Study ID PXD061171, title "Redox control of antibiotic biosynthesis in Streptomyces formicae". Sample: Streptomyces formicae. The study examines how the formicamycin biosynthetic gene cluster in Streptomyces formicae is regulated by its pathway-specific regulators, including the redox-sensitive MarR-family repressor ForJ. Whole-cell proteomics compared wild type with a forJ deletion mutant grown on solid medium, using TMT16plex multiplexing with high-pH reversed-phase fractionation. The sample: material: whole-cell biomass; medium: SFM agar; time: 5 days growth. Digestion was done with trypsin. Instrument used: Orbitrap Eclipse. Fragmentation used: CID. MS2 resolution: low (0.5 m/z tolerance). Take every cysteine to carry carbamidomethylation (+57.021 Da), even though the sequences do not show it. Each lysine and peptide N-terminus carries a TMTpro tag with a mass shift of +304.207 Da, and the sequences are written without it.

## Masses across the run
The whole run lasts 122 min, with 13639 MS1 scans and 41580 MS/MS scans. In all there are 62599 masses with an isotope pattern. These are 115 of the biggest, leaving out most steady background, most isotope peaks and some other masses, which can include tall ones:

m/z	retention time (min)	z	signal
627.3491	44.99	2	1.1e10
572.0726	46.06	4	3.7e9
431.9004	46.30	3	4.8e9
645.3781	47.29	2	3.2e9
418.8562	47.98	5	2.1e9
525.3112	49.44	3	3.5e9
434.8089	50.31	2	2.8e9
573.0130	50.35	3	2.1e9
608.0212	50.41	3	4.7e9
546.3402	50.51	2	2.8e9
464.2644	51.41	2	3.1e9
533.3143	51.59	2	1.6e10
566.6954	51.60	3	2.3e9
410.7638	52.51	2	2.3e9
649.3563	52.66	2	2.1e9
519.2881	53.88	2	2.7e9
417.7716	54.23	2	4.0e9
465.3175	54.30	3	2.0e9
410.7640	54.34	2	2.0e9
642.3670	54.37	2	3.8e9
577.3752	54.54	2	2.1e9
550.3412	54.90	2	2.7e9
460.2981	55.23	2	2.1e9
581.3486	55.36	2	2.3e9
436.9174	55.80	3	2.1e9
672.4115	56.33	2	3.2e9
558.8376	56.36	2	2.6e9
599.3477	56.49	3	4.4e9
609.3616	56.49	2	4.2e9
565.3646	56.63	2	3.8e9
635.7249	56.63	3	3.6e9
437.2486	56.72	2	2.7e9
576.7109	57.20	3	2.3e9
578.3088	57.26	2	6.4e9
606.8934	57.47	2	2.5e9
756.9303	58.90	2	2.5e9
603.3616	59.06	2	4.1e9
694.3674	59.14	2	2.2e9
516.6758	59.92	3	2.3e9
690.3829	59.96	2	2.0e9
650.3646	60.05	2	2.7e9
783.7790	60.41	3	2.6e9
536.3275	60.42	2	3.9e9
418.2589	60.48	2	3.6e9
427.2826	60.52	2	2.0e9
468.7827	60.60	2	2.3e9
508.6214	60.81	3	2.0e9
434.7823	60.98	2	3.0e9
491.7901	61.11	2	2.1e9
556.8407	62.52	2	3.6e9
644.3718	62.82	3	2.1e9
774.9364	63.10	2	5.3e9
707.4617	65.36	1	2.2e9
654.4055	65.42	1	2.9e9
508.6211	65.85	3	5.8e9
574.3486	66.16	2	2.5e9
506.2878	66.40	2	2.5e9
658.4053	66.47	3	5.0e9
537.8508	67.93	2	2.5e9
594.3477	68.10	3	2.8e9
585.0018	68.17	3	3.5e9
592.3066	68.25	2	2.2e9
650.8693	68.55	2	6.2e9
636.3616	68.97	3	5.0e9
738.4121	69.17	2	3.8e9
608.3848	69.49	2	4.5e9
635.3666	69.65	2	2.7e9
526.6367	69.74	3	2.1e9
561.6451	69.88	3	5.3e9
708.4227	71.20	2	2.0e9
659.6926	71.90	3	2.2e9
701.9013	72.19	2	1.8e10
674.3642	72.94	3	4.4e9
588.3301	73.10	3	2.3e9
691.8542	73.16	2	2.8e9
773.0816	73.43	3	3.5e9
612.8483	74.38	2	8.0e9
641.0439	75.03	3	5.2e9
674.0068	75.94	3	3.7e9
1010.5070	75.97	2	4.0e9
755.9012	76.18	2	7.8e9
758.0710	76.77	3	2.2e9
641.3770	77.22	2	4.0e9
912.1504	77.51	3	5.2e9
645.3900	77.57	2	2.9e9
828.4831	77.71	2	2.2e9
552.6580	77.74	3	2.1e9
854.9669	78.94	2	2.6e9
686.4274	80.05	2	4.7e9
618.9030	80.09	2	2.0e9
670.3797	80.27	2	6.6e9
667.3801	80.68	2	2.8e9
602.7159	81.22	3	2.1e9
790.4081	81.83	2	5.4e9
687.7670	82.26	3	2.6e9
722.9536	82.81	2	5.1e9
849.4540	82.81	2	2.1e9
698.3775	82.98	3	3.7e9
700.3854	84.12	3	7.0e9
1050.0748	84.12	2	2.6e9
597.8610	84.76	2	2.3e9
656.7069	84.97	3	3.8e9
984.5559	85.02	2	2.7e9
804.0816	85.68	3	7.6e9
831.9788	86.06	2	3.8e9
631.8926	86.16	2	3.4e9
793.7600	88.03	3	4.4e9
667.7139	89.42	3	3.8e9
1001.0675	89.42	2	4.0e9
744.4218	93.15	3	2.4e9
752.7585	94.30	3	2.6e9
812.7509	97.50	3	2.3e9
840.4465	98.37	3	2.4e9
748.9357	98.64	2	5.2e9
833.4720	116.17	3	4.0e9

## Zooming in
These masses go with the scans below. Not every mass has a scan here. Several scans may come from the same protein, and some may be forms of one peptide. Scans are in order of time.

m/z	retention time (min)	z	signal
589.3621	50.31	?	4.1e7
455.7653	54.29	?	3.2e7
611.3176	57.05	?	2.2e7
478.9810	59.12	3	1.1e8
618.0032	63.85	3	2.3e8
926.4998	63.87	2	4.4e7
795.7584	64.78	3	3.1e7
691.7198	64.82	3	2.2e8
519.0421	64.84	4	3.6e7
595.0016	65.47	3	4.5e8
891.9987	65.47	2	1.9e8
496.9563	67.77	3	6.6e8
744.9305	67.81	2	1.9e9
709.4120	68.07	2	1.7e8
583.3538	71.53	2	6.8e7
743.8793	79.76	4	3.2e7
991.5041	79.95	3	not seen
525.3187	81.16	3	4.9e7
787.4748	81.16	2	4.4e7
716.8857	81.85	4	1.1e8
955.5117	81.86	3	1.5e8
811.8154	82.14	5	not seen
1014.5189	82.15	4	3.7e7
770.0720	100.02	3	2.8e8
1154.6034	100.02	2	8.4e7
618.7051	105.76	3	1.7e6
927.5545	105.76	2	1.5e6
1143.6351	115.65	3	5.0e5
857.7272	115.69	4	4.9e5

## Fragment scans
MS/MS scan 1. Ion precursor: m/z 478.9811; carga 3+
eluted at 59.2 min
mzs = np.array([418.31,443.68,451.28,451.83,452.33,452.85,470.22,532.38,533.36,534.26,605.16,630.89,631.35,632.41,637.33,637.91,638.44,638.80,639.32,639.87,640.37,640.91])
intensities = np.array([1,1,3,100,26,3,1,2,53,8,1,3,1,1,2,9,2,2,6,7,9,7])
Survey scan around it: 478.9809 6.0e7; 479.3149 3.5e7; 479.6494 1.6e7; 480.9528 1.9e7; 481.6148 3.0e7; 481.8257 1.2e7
Proposed peptide: LDVPVKR (very likely)
Source protein: OpcA, an allosteric effector of glucose-6-phosphate dehydrogenase, actinobacterial (KY5_1862, A0A291Q515)
Peak assignments:
451.83: y5^2+
533.36: b2
534.26: b2 13C
630.89: b6^2+

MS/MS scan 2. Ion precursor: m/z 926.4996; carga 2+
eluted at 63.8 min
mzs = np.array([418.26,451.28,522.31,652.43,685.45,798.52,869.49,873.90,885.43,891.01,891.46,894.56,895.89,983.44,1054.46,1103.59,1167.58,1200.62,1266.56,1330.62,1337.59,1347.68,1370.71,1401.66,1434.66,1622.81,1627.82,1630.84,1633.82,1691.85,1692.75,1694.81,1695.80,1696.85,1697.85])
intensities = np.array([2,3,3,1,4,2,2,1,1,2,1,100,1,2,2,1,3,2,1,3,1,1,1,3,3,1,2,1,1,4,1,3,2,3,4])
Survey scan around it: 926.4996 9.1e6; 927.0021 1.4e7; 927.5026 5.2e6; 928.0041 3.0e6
Proposed peptide: LSM(ox)GCGGALYAK (near certain)
Source protein: Trypsin-like protease (KY5_1984c, A0A291Q5W9)
Peak assignments:
418.26: b1
451.28: y1
522.31: y2
685.45: y3
798.52: y4
983.44: b7
1054.46: b8
1167.58: b9
1401.66: b11
1434.66: y11

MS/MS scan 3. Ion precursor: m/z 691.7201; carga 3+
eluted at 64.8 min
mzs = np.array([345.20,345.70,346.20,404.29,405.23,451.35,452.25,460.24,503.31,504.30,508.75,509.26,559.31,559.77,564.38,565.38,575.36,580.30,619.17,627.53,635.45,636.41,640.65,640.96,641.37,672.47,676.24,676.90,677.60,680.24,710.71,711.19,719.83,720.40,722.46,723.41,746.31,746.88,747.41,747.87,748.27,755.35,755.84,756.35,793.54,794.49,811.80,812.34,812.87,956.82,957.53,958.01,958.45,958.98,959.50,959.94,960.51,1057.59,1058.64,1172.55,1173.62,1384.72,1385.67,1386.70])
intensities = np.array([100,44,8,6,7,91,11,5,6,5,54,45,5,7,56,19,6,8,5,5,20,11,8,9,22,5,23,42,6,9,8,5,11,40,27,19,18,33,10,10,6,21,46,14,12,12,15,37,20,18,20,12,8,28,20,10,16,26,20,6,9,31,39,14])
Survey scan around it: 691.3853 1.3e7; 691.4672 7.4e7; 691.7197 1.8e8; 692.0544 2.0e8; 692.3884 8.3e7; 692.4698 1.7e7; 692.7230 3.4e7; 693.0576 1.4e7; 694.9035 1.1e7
Proposed peptide: RLDPDDTYASALK (near certain)
Source protein: OpcA, an allosteric effector of glucose-6-phosphate dehydrogenase, actinobacterial (KY5_1862, A0A291Q515)
Peak assignments:
345.20: b3^2+
451.35: y1
452.25: y1 13C
508.75: b6^2+
559.77: b7^2+
564.38: y2
565.38: y2 13C
635.45: y3
636.41: y3 13C
640.96: b8^2+
672.47: b3-17
676.24: b9^2+
719.83: b10^2+
722.46: y4
755.84: b11^2+
793.54: y5
812.34: b12^2+
1057.59: y7
1058.64: y7 13C
1172.55: y8
1384.72: y10

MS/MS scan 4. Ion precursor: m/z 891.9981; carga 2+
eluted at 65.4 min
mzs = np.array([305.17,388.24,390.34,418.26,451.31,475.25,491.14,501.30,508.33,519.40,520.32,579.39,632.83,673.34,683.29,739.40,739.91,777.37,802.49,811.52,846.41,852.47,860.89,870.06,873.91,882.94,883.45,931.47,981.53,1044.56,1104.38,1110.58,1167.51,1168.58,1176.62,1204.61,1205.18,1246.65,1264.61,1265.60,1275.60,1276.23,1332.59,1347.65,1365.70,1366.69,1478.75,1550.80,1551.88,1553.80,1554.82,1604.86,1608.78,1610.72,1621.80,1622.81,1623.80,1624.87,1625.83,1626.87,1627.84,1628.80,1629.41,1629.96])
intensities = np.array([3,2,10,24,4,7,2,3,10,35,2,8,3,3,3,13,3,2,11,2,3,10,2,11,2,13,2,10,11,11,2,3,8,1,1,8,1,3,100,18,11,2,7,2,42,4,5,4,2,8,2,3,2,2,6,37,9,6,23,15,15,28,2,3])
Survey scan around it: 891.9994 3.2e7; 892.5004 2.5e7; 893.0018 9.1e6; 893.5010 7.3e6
Proposed peptide: LTPGEELCAGK (near certain)
Source protein: Trypsin-like protease (KY5_1984c, A0A291Q5W9)
Peak assignments:
390.34: a1
418.26: b1
451.31: y1
501.30: b2-18
508.33: y2
519.40: b2
520.32: b2 13C
579.39: y3
632.83: y9^2+
673.34: b4
683.29: y10^2+
739.40: y4
802.49: b5
852.47: y5
882.94: precursor-18^2+
931.47: b6
981.53: y6
1044.56: b7
1110.58: y7
1167.51: y8
1168.58: y8 13C
1204.61: b8
1246.65: y9-18
1264.61: y9
1265.60: y9 13C
1275.60: b9
1332.59: b10
1347.65: y10-18
1365.70: y10
1366.69: y10 13C

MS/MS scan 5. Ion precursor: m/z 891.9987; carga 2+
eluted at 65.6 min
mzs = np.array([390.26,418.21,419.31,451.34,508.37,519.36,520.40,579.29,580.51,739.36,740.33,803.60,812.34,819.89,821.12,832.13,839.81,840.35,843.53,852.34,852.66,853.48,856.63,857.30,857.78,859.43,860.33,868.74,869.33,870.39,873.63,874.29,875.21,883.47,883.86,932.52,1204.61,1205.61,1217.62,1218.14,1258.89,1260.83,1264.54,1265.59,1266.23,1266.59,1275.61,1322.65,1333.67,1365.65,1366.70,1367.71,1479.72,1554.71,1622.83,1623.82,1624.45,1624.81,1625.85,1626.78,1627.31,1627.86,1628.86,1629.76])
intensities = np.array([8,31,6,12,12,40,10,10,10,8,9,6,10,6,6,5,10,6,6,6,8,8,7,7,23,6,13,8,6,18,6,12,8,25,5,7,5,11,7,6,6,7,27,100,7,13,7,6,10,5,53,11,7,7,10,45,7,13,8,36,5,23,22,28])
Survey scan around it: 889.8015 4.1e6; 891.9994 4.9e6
The same precursor as scan 4 and at about the same time. The peaks in common include scan 4's b9, y1, y2, y3, y4, y5, y9 and y10.
Proposed peptide: LTPGEELCAGK (near certain)
Source protein: Trypsin-like protease (KY5_1984c, A0A291Q5W9)
Peak assignments:
390.26: a1
418.21: b1
419.31: b1 13C
451.34: y1
508.37: y2
519.36: b2
520.40: b2 13C
579.29: y3
739.36: y4
852.66: y5
1204.61: b8
1264.54: y9
1275.61: b9
1365.65: y10

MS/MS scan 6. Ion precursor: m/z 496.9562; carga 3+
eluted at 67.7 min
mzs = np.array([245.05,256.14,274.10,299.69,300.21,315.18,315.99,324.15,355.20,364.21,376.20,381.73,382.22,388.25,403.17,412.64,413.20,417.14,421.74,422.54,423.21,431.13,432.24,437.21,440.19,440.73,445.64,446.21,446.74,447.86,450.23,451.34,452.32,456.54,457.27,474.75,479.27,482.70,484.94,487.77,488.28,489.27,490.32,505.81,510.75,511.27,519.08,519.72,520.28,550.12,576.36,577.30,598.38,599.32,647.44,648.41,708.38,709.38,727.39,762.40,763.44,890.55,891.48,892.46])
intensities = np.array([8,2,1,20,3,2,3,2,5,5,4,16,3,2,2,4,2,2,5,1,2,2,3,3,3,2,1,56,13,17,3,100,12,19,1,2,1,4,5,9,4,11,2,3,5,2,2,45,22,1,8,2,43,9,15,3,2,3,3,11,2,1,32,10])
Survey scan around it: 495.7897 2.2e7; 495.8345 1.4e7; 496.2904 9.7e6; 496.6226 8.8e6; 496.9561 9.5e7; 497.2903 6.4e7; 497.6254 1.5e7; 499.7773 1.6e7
Proposed peptide: ALSADEFK (near certain)
Source protein: Large ribosomal subunit protein uL10 (rplJ, A0A291QDV6)
Peak assignments:
299.69: y2^2+
315.18: b4-18^2+
324.15: b4^2+
364.21: y3^2+
376.20: b1
381.73: b5^2+
421.74: y4^2+
437.21: b6-18^2+
446.21: b6^2+
451.34: y1
452.32: y1 13C
489.27: b2
490.32: b2 13C
510.75: b7-18^2+
519.72: b7^2+
576.36: b3
577.30: b3 13C
598.38: y2
599.32: y2 13C
647.44: b4
648.41: b4 13C
709.38: y3-18
727.39: y3
762.40: b5
763.44: b5 13C
891.48: b6
892.46: b6 13C

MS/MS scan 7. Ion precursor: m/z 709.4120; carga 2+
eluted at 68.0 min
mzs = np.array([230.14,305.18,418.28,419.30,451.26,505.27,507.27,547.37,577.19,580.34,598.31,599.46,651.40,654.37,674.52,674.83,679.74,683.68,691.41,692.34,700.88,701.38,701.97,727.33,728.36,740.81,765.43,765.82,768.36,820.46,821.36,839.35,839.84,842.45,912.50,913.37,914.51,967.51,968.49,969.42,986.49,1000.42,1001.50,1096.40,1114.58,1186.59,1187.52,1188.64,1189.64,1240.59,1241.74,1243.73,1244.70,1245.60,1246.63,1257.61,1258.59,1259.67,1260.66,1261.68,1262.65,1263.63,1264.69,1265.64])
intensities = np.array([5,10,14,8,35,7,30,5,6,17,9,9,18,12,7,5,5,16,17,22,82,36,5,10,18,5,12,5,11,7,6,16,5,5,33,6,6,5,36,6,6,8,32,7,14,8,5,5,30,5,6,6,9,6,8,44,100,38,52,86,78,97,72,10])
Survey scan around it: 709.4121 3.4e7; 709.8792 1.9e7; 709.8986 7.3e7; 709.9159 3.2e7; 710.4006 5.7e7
Compared with scan 6, this peptide measures about 71.04 Da lighter. The peaks in common include scan 6's y1, y2 and y3. Shifted by that mass: scan 6's b2 to 418.28 (b1 here), b3 to 505.27 (b2 here), b5 to 691.41 (b4 here), b6 to 820.46 (b5 here).
Proposed peptide: LSADEFK (very likely)
Source protein: Large ribosomal subunit protein uL10 (rplJ, A0A291QDV6)
Peak assignments:
418.28: b1
451.26: y1
505.27: b2
580.34: y2-18
598.31: y2
691.41: b4
700.88: precursor-18^2+
701.38: precursor-17^2+
727.33: y3
820.46: b5
842.45: y4
967.51: b6
1000.42: y6

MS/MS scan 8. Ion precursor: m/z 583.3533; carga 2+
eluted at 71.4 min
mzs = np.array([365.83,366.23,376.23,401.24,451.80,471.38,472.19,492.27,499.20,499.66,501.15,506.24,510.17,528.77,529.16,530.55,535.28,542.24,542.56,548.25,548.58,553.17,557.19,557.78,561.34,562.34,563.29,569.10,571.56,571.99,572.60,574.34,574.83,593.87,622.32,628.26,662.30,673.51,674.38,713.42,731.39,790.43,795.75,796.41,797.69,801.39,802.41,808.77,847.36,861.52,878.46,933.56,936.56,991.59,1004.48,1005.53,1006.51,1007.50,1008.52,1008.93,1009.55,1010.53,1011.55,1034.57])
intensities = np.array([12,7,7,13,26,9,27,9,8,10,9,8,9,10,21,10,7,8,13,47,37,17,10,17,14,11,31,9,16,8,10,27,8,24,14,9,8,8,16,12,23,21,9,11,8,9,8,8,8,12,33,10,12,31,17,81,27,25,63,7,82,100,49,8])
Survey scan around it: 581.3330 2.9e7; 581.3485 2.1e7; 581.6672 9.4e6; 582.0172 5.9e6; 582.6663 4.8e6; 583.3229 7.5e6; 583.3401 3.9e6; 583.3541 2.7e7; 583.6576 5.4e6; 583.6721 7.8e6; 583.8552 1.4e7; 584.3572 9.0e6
Proposed peptide: AGQLGFLR (very likely)
Source protein: 3-oxoacyl-[acyl-carrier protein] reductase (KY5_7689, A0A291QMF9)
Peak assignments:
376.23: b1
492.27: y4
561.34: b3
574.34: precursor-18^2+
674.38: b4
713.42: b5-18
731.39: b5
790.43: y7
878.46: b6
991.59: b7

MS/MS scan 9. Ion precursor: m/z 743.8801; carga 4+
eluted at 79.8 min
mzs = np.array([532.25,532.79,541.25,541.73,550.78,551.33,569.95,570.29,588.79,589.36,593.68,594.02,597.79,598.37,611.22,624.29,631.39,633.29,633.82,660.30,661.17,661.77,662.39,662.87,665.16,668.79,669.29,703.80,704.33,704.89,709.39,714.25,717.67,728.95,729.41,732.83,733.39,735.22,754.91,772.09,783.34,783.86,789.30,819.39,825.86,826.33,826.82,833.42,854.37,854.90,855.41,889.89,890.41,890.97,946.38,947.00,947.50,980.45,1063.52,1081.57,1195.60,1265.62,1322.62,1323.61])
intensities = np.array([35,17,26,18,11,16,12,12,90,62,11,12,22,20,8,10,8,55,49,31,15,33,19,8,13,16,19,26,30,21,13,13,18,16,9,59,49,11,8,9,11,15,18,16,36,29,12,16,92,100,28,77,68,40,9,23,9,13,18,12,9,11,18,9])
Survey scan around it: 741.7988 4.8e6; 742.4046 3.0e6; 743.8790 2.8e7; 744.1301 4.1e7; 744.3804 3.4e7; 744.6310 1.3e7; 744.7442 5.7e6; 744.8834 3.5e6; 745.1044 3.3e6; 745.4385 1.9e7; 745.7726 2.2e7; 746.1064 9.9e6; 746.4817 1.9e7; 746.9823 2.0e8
Proposed peptide: LNEGDFTIAGWGADKEGGDQQR (near certain)
Source protein: Trypsin-like protease (KY5_1984c, A0A291Q5W9)
Peak assignments:
532.25: b2
633.29: a3
660.30: y6
661.17: y6 13C
714.25: y17^3+
732.83: y11^2+
754.91: b11^2+
783.34: b12^2+
789.30: y7
825.86: y12^2+
833.42: b5
854.90: y13^2+
889.89: y14^2+
946.38: y15^2+
980.45: b6
1063.52: b7-18
1081.57: b7
1265.62: b9
1322.62: b10
1323.61: b10 13C

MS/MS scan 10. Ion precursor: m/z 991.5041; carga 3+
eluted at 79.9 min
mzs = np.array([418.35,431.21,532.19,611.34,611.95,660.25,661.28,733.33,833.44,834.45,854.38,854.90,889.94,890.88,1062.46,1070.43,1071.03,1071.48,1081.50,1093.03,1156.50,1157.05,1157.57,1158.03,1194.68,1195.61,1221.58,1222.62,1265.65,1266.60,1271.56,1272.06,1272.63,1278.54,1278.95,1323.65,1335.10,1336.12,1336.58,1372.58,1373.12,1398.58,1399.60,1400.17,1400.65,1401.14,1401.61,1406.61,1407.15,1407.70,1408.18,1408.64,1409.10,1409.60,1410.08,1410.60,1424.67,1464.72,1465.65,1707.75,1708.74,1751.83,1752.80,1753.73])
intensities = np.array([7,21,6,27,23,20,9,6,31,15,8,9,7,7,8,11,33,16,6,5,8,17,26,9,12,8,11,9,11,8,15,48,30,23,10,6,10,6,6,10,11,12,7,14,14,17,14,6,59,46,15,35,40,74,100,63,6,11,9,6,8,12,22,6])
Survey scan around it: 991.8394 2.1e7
Same neutral mass as scan 9, in a different charge state and at about the same time. The peaks in common include scan 9's b2, b5, b7, b9, y6, y13^2+ and y14^2+.
Proposed peptide: LNEGDFTIAGWGADKEGGDQQR (near certain)
Source protein: Trypsin-like protease (KY5_1984c, A0A291Q5W9)
Peak assignments:
418.35: b1
431.21: y3
532.19: b2
611.34: y8^2+
660.25: y6
733.33: y11^2+
833.44: b5
834.45: b5 13C
854.90: y13^2+
889.94: y14^2+
1071.03: y17^2+
1081.50: b7
1093.03: b15^2+
1156.50: y19^2+
1157.57: b16^2+
1194.68: b8
1195.61: b8 13C
1221.58: y8 or y20^2+
1265.65: b9
1266.60: b9 13C
1272.06: b19^2+
1278.54: y21^2+
1336.58: y9
1400.17: b21^2+
1407.70: y10
1464.72: y11
1465.65: y11 13C
1707.75: y13
1708.74: y13 13C
1751.83: b14

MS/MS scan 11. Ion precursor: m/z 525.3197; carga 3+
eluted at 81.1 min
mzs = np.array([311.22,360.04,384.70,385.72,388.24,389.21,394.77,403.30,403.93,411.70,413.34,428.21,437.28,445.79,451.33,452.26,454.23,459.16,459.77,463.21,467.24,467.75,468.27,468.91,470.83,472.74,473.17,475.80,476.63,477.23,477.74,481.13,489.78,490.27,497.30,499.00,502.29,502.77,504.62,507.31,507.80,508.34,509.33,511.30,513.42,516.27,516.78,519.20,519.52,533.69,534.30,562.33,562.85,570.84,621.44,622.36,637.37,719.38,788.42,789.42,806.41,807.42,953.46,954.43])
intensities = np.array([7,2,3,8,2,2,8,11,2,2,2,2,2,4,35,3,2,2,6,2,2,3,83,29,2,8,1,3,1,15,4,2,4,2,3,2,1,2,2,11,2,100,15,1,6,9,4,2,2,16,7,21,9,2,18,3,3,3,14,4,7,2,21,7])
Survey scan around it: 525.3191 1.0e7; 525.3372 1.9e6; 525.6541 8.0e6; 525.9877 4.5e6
Proposed peptide: AELTSFIGK (near certain)
Source protein: Signal transduction response regulator / Disease resistance domain-containing protein (KY5_3759, A0A291QBB7)
Peak assignments:
311.22: y3^2+
384.70: y4^2+
394.77: b5-18^2+
428.21: y5^2+
451.33: y1
452.26: y1 13C
468.27: b6-18^2+
477.23: b6^2+ or a2
508.34: y2
509.33: y2 13C
533.69: b7^2+
562.33: b8^2+
621.44: y3
622.36: y3 13C
719.38: b4
788.42: b5-18
789.42: b5-18 13C
806.41: b5
807.42: b5 13C
953.46: b6
954.43: b6 13C

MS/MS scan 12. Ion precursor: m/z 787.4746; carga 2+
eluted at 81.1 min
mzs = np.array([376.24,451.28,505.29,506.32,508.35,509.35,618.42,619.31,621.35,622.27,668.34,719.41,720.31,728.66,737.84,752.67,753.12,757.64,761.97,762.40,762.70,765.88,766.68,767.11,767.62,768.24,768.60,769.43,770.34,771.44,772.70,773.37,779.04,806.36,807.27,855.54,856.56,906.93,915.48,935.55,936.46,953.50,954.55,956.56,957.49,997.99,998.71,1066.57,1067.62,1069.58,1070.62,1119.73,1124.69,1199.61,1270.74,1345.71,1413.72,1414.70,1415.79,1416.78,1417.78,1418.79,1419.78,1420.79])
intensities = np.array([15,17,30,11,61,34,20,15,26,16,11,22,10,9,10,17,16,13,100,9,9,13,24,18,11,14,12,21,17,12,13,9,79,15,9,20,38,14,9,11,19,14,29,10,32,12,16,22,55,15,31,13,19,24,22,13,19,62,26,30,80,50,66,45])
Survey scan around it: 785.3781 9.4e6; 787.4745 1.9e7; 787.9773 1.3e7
The same neutral mass as scan 11, at another charge and at about the same time. Shared peaks include scan 11's b4, b5, b6, y1, y2 and y3.
Proposed peptide: AELTSFIGK (near certain)
Source protein: Signal transduction response regulator / Disease resistance domain-containing protein (KY5_3759, A0A291QBB7)
Peak assignments:
376.24: b1
451.28: y1
505.29: b2
506.32: b2 13C
508.35: y2
618.42: b3
621.35: y3
719.41: b4
720.31: b4 13C
768.60: y4
806.36: b5
807.27: b5 13C
855.54: y5
935.55: b6-18
953.50: b6
956.56: y6
1066.57: b7
1069.58: y7

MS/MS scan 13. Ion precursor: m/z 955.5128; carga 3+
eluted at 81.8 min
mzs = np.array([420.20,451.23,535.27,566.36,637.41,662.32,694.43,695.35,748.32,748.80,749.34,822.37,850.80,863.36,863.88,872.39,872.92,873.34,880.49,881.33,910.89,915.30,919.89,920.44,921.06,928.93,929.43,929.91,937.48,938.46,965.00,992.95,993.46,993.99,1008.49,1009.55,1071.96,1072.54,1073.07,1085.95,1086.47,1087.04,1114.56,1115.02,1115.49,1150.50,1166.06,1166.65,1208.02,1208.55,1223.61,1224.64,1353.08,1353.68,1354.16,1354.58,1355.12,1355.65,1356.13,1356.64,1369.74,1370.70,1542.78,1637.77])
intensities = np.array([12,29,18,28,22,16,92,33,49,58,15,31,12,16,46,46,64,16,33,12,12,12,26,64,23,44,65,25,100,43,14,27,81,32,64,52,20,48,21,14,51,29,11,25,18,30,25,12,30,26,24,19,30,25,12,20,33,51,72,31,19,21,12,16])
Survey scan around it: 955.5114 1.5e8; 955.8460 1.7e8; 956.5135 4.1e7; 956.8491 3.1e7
Proposed peptide: DDKLNEGDFTIAGWGADK (near certain)
Source protein: Trypsin-like protease (KY5_1984c, A0A291Q5W9)
Peak assignments:
420.20: b1
451.23: y1
535.27: b2
566.36: y2
637.41: y3
662.32: b6^2+
694.43: y4
695.35: y4 13C
748.80: b8^2+
822.37: b9^2+
863.36: y5-17 or b10-18^2+
872.92: b10^2+
880.49: y5
881.33: y5 13C
929.43: b11^2+
937.48: y6
938.46: y6 13C
965.00: b12^2+
993.46: b13^2+
1008.49: y7
1009.55: y7 13C
1086.47: b14^2+
1115.02: b15^2+
1150.50: b16^2+
1166.06: y16^2+
1166.65: a5
1208.02: b17^2+
1223.61: y17^2+
1369.74: y10

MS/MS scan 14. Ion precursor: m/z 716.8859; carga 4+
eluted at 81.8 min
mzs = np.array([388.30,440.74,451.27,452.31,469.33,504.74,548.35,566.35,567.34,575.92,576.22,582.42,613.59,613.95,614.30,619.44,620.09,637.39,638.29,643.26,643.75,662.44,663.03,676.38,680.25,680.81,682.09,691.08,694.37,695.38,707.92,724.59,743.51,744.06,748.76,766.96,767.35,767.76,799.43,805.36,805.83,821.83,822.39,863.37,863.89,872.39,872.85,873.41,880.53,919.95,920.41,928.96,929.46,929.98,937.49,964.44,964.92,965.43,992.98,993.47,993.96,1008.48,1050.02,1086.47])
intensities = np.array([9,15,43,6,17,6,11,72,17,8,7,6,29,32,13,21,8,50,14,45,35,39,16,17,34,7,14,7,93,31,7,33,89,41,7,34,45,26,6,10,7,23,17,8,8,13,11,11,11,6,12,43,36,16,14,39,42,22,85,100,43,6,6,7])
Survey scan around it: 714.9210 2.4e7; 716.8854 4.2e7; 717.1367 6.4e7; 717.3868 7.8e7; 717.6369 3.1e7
The same neutral mass as scan 13, at another charge and at about the same time. Recurring here: that scan's b13^2+, y1, y2, y3, y4, y5, y6 and y7.
Proposed peptide: DDKLNEGDFTIAGWGADK (near certain)
Source protein: Trypsin-like protease (KY5_1984c, A0A291Q5W9)
Peak assignments:
440.74: y5^2+
451.27: y1
452.31: y1 13C
469.33: y6^2+
504.74: y7^2+
548.35: y2-18
566.35: y2
567.34: y2 13C
619.44: y3-18
637.39: y3
638.29: y3 13C
662.44: b6^2+
676.38: y4-18 or y10-18^2+
691.08: b7^2+
694.37: y4
695.38: y4 13C
821.83: b9^2+
872.39: b10^2+
880.53: y5
919.95: b11-18^2+
928.96: b11^2+
937.49: y6
964.92: b12^2+
993.47: b13^2+
1008.48: y7

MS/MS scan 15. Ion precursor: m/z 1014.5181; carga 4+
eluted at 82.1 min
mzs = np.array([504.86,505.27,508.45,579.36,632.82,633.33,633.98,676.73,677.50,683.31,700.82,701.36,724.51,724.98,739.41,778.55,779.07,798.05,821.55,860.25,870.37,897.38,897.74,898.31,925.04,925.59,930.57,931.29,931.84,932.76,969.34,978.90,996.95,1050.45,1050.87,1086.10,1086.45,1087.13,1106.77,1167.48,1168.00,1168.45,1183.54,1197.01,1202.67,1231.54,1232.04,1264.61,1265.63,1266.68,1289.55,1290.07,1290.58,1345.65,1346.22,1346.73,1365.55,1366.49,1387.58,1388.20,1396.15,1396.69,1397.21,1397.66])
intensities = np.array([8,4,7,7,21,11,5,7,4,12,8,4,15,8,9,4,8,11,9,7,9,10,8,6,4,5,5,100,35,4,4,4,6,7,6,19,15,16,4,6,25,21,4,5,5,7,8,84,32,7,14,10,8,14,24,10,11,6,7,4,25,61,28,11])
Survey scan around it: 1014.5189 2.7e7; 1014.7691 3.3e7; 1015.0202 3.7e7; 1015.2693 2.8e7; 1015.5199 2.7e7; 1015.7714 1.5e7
Against scan 5, the neutral mass is about 2272.06 Da heavier. Shared peaks include scan 5's y2, y3, y4, y9 and y10.
Proposed peptide: KATVPFVSDADCEAAYGADLTPGEELCAGK (very likely)
Source protein: Trypsin-like protease (KY5_1984c, A0A291Q5W9)
Peak assignments:
504.86: b4^2+
508.45: y2
579.36: y3
632.82: y9^2+
683.31: y10^2+
739.41: y4
870.37: b11^2+
1086.10: b15^2+
1168.00: b16^2+
1231.54: b18^2+
1264.61: y9
1265.63: y9 13C
1289.55: b19^2+
1345.65: b20^2+
1365.55: y10
1366.49: y10 13C
1396.69: b21^2+

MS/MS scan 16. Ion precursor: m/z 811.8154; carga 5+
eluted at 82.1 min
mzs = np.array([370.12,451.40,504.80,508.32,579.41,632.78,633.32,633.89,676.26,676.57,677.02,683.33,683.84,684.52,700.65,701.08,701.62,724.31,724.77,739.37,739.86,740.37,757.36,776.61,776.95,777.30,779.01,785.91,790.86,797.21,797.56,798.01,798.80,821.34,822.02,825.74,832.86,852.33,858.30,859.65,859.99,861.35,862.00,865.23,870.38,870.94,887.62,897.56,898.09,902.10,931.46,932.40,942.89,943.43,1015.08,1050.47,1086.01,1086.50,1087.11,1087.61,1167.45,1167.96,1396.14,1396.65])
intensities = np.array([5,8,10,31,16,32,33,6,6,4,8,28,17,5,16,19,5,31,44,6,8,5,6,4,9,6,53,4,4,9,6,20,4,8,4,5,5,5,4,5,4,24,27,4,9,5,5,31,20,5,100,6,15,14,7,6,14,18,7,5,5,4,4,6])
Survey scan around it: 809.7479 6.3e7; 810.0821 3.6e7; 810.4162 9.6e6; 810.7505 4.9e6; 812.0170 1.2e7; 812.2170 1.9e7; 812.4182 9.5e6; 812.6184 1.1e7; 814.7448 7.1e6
Same neutral mass as scan 15, in a different charge state and at about the same time. Shared peaks include that scan's b4^2+, b11^2+, b15^2+, y2, y3, y4, y9^2+ and y10^2+.
Proposed peptide: KATVPFVSDADCEAAYGADLTPGEELCAGK (near certain)
Source protein: Trypsin-like protease (KY5_1984c, A0A291Q5W9)
Peak assignments:
451.40: y1
504.80: b4^2+
508.32: y2
579.41: y3
633.32: y9^2+
676.57: b7^2+
683.33: y10^2+
739.37: y4
739.86: y11^2+
797.56: y12^2+
870.38: b11^2+
942.89: y15^2+
1015.08: b13^2+
1086.50: b15^2+
1396.14: b21^2+

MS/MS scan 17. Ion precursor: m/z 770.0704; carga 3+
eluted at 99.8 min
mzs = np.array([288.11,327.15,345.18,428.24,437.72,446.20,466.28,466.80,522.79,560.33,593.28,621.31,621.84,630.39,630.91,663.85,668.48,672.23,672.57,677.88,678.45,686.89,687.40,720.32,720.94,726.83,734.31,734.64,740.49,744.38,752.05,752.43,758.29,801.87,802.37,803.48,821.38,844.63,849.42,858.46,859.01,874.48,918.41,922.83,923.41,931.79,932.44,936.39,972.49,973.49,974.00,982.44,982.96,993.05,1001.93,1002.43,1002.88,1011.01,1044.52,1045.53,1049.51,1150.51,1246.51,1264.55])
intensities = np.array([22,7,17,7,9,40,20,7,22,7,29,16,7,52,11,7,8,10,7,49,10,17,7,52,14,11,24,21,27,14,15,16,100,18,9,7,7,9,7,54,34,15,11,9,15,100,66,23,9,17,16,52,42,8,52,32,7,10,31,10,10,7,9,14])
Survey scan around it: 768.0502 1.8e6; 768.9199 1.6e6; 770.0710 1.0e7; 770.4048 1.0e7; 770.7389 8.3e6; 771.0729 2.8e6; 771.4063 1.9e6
Proposed peptide: IAANEAGINTLDDLFTGPTA (near certain)
Source protein: Large ribosomal subunit protein uL10 (rplJ, A0A291QDV6)
Peak assignments:
288.11: y3
327.15: y4-18
345.18: y4
428.24: y5-18
446.20: y5
466.28: b7^2+
522.79: b8^2+
560.33: b3
593.28: y6
621.31: b10-18^2+
630.39: b10^2+
677.88: b11-18^2+
686.89: b11^2+
744.38: b12^2+
801.87: b13^2+
821.38: y8
849.42: b14-18^2+
858.46: b14^2+
874.48: b6
918.41: y9-18
931.79: b15^2+
936.39: y9
973.49: b16-18^2+
982.44: b16^2+
1001.93: b17-18^2+
1011.01: b17^2+
1044.52: b8
1045.53: b8 13C
1049.51: y10
1150.51: y11
1264.55: y12

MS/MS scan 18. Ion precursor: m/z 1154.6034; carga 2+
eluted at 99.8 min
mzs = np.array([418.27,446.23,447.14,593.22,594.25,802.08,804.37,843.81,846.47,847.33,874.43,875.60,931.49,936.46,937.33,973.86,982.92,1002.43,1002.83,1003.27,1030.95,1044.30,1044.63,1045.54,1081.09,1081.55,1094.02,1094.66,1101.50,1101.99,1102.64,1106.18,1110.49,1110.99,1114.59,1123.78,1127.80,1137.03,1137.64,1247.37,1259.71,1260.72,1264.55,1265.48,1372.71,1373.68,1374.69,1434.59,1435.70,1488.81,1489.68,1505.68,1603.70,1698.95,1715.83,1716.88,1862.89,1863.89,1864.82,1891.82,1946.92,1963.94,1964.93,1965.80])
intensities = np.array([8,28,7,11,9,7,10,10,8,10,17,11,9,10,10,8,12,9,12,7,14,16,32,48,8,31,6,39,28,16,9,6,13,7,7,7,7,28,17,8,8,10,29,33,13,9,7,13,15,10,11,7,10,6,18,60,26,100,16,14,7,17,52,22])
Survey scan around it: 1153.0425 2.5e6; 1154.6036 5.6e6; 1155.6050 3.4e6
The same neutral mass as scan 17, at another charge and at about the same time. Shared peaks include that scan's b6, b8, y5, y6, y9 and y12.
Proposed peptide: IAANEAGINTLDDLFTGPTA (near certain)
Source protein: Large ribosomal subunit protein uL10 (rplJ, A0A291QDV6)
Peak assignments:
418.27: b1
446.23: y5
447.14: y5 13C
593.22: y6
846.47: a6
874.43: b6
875.60: b6 13C
931.49: b7
936.46: y9
1044.63: b8
1259.71: b10
1264.55: y12
1372.71: b11
1373.68: b11 13C
1434.59: y14
1505.68: y15
1698.95: b14-17
1715.83: b14
1862.89: b15
1946.92: b16-17
1963.94: b16

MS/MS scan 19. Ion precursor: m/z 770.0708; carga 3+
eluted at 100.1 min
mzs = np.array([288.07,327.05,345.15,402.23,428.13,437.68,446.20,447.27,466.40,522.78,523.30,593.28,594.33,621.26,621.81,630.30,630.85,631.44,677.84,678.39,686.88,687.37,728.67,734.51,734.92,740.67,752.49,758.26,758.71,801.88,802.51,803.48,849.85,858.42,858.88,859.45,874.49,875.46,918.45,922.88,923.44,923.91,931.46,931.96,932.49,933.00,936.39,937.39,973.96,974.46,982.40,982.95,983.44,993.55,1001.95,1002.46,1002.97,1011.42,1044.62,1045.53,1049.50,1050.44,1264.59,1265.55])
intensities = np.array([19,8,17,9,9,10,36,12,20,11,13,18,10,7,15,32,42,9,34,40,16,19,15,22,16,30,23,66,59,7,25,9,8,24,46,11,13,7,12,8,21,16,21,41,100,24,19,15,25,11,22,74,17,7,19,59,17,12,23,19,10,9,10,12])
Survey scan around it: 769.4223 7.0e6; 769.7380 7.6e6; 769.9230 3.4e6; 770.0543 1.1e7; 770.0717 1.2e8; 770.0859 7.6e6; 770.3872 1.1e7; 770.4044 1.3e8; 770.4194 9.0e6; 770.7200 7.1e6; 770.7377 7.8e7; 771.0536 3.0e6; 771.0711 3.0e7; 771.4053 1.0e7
Same precursor as scan 17 and at about the same time. Shared peaks include that scan's b17^2+, y3, y4, y5, y6, y9, y10 and y12.
Proposed peptide: IAANEAGINTLDDLFTGPTA (very likely)
Source protein: Large ribosomal subunit protein uL10 (rplJ, A0A291QDV6)
Peak assignments:
288.07: y3
327.05: y4-18
345.15: y4
428.13: y5-18
446.20: y5
447.27: y5 13C
593.28: y6
621.26: b10-18^2+
630.30: b10^2+
677.84: b11-18^2+
687.37: b11^2+
801.88: b13^2+
858.88: b14^2+
874.49: b6
875.46: b6 13C
918.45: y9-18
922.88: b15-18^2+
931.46: b7
932.49: b15^2+
936.39: y9
982.95: b16^2+
1011.42: b17^2+
1044.62: b8
1045.53: b8 13C
1049.50: y10
1264.59: y12

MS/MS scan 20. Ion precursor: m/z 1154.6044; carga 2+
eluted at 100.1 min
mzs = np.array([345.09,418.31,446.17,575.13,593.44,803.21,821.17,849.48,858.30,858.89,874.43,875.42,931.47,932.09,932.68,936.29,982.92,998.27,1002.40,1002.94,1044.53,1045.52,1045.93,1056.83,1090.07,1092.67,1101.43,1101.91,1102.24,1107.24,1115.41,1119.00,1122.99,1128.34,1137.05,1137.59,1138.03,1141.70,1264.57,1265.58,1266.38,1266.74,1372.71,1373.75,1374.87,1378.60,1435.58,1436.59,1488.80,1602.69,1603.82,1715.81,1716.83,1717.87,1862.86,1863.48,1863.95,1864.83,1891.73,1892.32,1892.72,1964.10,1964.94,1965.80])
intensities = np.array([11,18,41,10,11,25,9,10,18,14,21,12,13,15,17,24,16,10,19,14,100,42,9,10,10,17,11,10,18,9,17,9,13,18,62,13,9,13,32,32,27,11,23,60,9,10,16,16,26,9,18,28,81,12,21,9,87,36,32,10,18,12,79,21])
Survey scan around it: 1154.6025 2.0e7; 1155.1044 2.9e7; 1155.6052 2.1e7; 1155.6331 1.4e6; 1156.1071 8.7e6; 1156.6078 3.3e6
The same precursor as scan 18 and at about the same time. Shared peaks include that scan's b8, b11, b14, b15, b16, y5, y9 and y12.
Proposed peptide: IAANEAGINTLDDLFTGPTA (near certain)
Source protein: Large ribosomal subunit protein uL10 (rplJ, A0A291QDV6)
Peak assignments:
345.09: y4
418.31: b1
446.17: y5
575.13: y6-18
874.43: b6
875.42: b6 13C
931.47: b7
936.29: y9
1044.53: b8
1045.52: b8 13C
1141.70: b9-17
1264.57: y12
1265.58: y12 13C
1372.71: b11
1602.69: b13
1715.81: b14
1862.86: b15
1964.10: b16

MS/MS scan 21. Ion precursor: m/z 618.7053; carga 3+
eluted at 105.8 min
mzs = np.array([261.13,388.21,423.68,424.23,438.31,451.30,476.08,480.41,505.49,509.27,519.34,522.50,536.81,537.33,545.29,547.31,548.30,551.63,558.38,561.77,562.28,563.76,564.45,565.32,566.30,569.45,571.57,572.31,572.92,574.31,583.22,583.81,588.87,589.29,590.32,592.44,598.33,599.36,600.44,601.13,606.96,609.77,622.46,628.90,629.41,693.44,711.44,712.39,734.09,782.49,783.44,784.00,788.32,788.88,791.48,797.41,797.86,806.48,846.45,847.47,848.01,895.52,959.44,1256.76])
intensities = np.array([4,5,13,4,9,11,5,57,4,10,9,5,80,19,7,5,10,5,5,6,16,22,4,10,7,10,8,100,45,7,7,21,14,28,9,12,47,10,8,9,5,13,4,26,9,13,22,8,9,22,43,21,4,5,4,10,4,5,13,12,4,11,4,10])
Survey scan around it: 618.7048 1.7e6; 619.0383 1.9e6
Proposed peptide: VGEGAGALLALPLVQAA (very likely)
Source protein: Nicotinate-nucleotide--dimethylbenzimidazole phosphoribosyltransferase (cobT, A0A291Q6R8)
Peak assignments:
388.21: y4
423.68: b7^2+
480.41: b8^2+
536.81: b9^2+
562.28: a3
572.31: b10^2+ or b3-18
598.33: y6
599.36: y6 13C
628.90: b11^2+
693.44: y7-18
711.44: y7
712.39: y7 13C
734.09: b13^2+
782.49: y8
783.44: b14^2+
846.45: b7
895.52: y9
959.44: b8
1256.76: b11

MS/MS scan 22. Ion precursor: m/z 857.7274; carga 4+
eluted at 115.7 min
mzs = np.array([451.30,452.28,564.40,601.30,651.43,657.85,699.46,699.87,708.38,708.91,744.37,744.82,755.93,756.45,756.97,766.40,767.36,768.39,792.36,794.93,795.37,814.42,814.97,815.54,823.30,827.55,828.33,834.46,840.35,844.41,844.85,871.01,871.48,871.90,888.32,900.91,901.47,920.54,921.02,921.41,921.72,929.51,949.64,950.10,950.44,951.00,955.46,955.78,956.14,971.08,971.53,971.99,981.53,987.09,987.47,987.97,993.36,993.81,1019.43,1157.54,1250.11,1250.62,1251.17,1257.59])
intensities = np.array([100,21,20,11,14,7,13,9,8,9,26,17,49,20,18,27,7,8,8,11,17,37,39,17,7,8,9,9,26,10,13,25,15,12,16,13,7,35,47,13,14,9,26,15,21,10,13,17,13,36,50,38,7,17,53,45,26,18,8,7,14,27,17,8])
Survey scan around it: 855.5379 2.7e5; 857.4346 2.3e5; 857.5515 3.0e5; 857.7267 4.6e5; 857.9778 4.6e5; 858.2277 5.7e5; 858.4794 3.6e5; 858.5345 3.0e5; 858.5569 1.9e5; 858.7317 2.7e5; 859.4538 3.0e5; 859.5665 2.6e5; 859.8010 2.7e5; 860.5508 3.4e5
Proposed peptide: AIGTPAVGMVLTLVIVTDEENAYDSLK (near certain)
Source protein: OpcA, an allosteric effector of glucose-6-phosphate dehydrogenase, actinobacterial (KY5_1862, A0A291Q515)
Peak assignments:
451.30: y1
452.28: y1 13C
564.40: y2
651.43: y3
657.85: b11^2+
708.38: b12^2+
744.37: b5 or y10^2+
755.93: b13-18^2+
766.40: y4
767.36: y4 13C
794.93: y11^2+
814.97: b14^2+
844.41: y12^2+
871.01: b15^2+
900.91: y13^2+
921.02: b16^2+
929.51: y5
971.08: b17^2+
971.53: b8
1157.54: b20^2+
1250.11: b22^2+
1257.59: y20^2+

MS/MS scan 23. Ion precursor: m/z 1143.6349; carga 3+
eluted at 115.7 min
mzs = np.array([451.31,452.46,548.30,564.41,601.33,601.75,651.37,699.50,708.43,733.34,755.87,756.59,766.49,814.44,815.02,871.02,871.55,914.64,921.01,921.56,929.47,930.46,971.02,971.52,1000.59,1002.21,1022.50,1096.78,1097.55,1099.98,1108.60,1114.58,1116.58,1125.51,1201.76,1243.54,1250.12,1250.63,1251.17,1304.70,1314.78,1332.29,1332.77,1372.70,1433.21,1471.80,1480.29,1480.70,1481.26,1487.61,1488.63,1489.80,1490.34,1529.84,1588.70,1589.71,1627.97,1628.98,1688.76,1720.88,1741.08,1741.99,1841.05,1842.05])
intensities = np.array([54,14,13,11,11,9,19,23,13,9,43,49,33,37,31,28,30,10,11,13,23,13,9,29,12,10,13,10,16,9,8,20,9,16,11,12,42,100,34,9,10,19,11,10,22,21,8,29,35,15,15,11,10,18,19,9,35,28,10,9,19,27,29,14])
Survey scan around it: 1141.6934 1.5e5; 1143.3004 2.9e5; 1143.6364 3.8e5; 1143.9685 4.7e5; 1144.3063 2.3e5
Proposed peptide: AIGTPAVGMVLTLVIVTDEENAYDSLK with an M+1 precursor (near certain)
Source protein: OpcA, an allosteric effector of glucose-6-phosphate dehydrogenase, actinobacterial (KY5_1862, A0A291Q515)
Peak assignments:
451.31: y1
452.46: y1 13C
564.41: y2
651.37: y3
755.87: b13-18^2+
766.49: y4
814.44: b14^2+
871.02: b15^2+
914.64: b7
921.01: b16^2+
929.47: y5
930.46: y5 13C
971.02: b17^2+
971.52: b8
1000.59: y6
1097.55: y7-17
1114.58: y7
1201.76: b10
1243.54: y8
1250.63: b22^2+
1314.78: b11
1372.70: y9
1480.29: b26-18^2+
1487.61: y10
1488.63: y10 13C
1588.70: y11
1589.71: y11 13C
1627.97: b14
1628.98: b14 13C
1741.08: b15

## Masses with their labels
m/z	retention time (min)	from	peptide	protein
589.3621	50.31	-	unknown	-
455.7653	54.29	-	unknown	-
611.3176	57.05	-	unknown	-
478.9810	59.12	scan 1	LDVPVKR	OpcA, an allosteric effector of glucose-6-phosphate dehydrogenase, actinobacterial (A0A291Q515)
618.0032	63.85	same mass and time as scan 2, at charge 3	LSM(ox)GCGGALYAK	Trypsin-like protease (A0A291Q5W9)
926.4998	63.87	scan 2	LSM(ox)GCGGALYAK	Trypsin-like protease (A0A291Q5W9)
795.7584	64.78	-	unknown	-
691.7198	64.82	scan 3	RLDPDDTYASALK	OpcA, an allosteric effector of glucose-6-phosphate dehydrogenase, actinobacterial (A0A291Q515)
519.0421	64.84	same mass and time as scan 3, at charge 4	RLDPDDTYASALK	OpcA, an allosteric effector of glucose-6-phosphate dehydrogenase, actinobacterial (A0A291Q515)
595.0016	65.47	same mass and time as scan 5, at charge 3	LTPGEELCAGK	Trypsin-like protease (A0A291Q5W9)
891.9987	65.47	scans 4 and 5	LTPGEELCAGK	Trypsin-like protease (A0A291Q5W9)
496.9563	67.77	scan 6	ALSADEFK	rplJ
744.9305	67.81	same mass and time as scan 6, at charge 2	ALSADEFK	rplJ
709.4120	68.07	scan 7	LSADEFK	rplJ
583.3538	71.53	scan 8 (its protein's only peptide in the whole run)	AGQLGFLR	3-oxoacyl-[acyl-carrier protein] reductase (A0A291QMF9) (rests on one peptide)
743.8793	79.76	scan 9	LNEGDFTIAGWGADKEGGDQQR	Trypsin-like protease (A0A291Q5W9)
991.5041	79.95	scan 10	LNEGDFTIAGWGADKEGGDQQR	Trypsin-like protease (A0A291Q5W9)
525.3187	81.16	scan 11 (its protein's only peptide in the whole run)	AELTSFIGK	Signal transduction response regulator / Disease resistance domain-containing protein (A0A291QBB7) (rests on one peptide)
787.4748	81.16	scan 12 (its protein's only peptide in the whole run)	AELTSFIGK	Signal transduction response regulator / Disease resistance domain-containing protein (A0A291QBB7) (rests on one peptide)
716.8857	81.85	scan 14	DDKLNEGDFTIAGWGADK	Trypsin-like protease (A0A291Q5W9)
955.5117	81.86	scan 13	DDKLNEGDFTIAGWGADK	Trypsin-like protease (A0A291Q5W9)
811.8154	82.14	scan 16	KATVPFVSDADCEAAYGADLTPGEELCAGK	Trypsin-like protease (A0A291Q5W9)
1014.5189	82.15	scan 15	KATVPFVSDADCEAAYGADLTPGEELCAGK	Trypsin-like protease (A0A291Q5W9)
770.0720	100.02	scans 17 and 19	IAANEAGINTLDDLFTGPTA	rplJ
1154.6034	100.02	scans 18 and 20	IAANEAGINTLDDLFTGPTA	rplJ
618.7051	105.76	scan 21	VGEGAGALLALPLVQAA	cobT
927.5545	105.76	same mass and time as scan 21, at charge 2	VGEGAGALLALPLVQAA	cobT
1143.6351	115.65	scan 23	AIGTPAVGMVLTLVIVTDEENAYDSLK with an M+1 precursor	OpcA, an allosteric effector of glucose-6-phosphate dehydrogenase, actinobacterial (A0A291Q515)
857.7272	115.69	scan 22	AIGTPAVGMVLTLVIVTDEENAYDSLK	OpcA, an allosteric effector of glucose-6-phosphate dehydrogenase, actinobacterial (A0A291Q515)

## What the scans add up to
- Scans 1, 3, 22 and 23: 3 peptides of OpcA, an allosteric effector of glucose-6-phosphate dehydrogenase, actinobacterial (KY5_1862, A0A291Q515). These scans cover residues 23-49, 223-229 and 288-300 of its 344 residues.
- Scans 2, 4, 5, 9, 10, 13, 14, 15 and 16: 5 peptides of Trypsin-like protease (KY5_1984c, A0A291Q5W9). These scans cover residues 72-83, 156-180 and 184-213 of its 277 residues.
- Scans 6, 7, 17, 18, 19 and 20: 3 peptides of Large ribosomal subunit protein uL10 (rplJ, A0A291QDV6). These scans cover residues 59-78 and 114-121 of its 176 residues.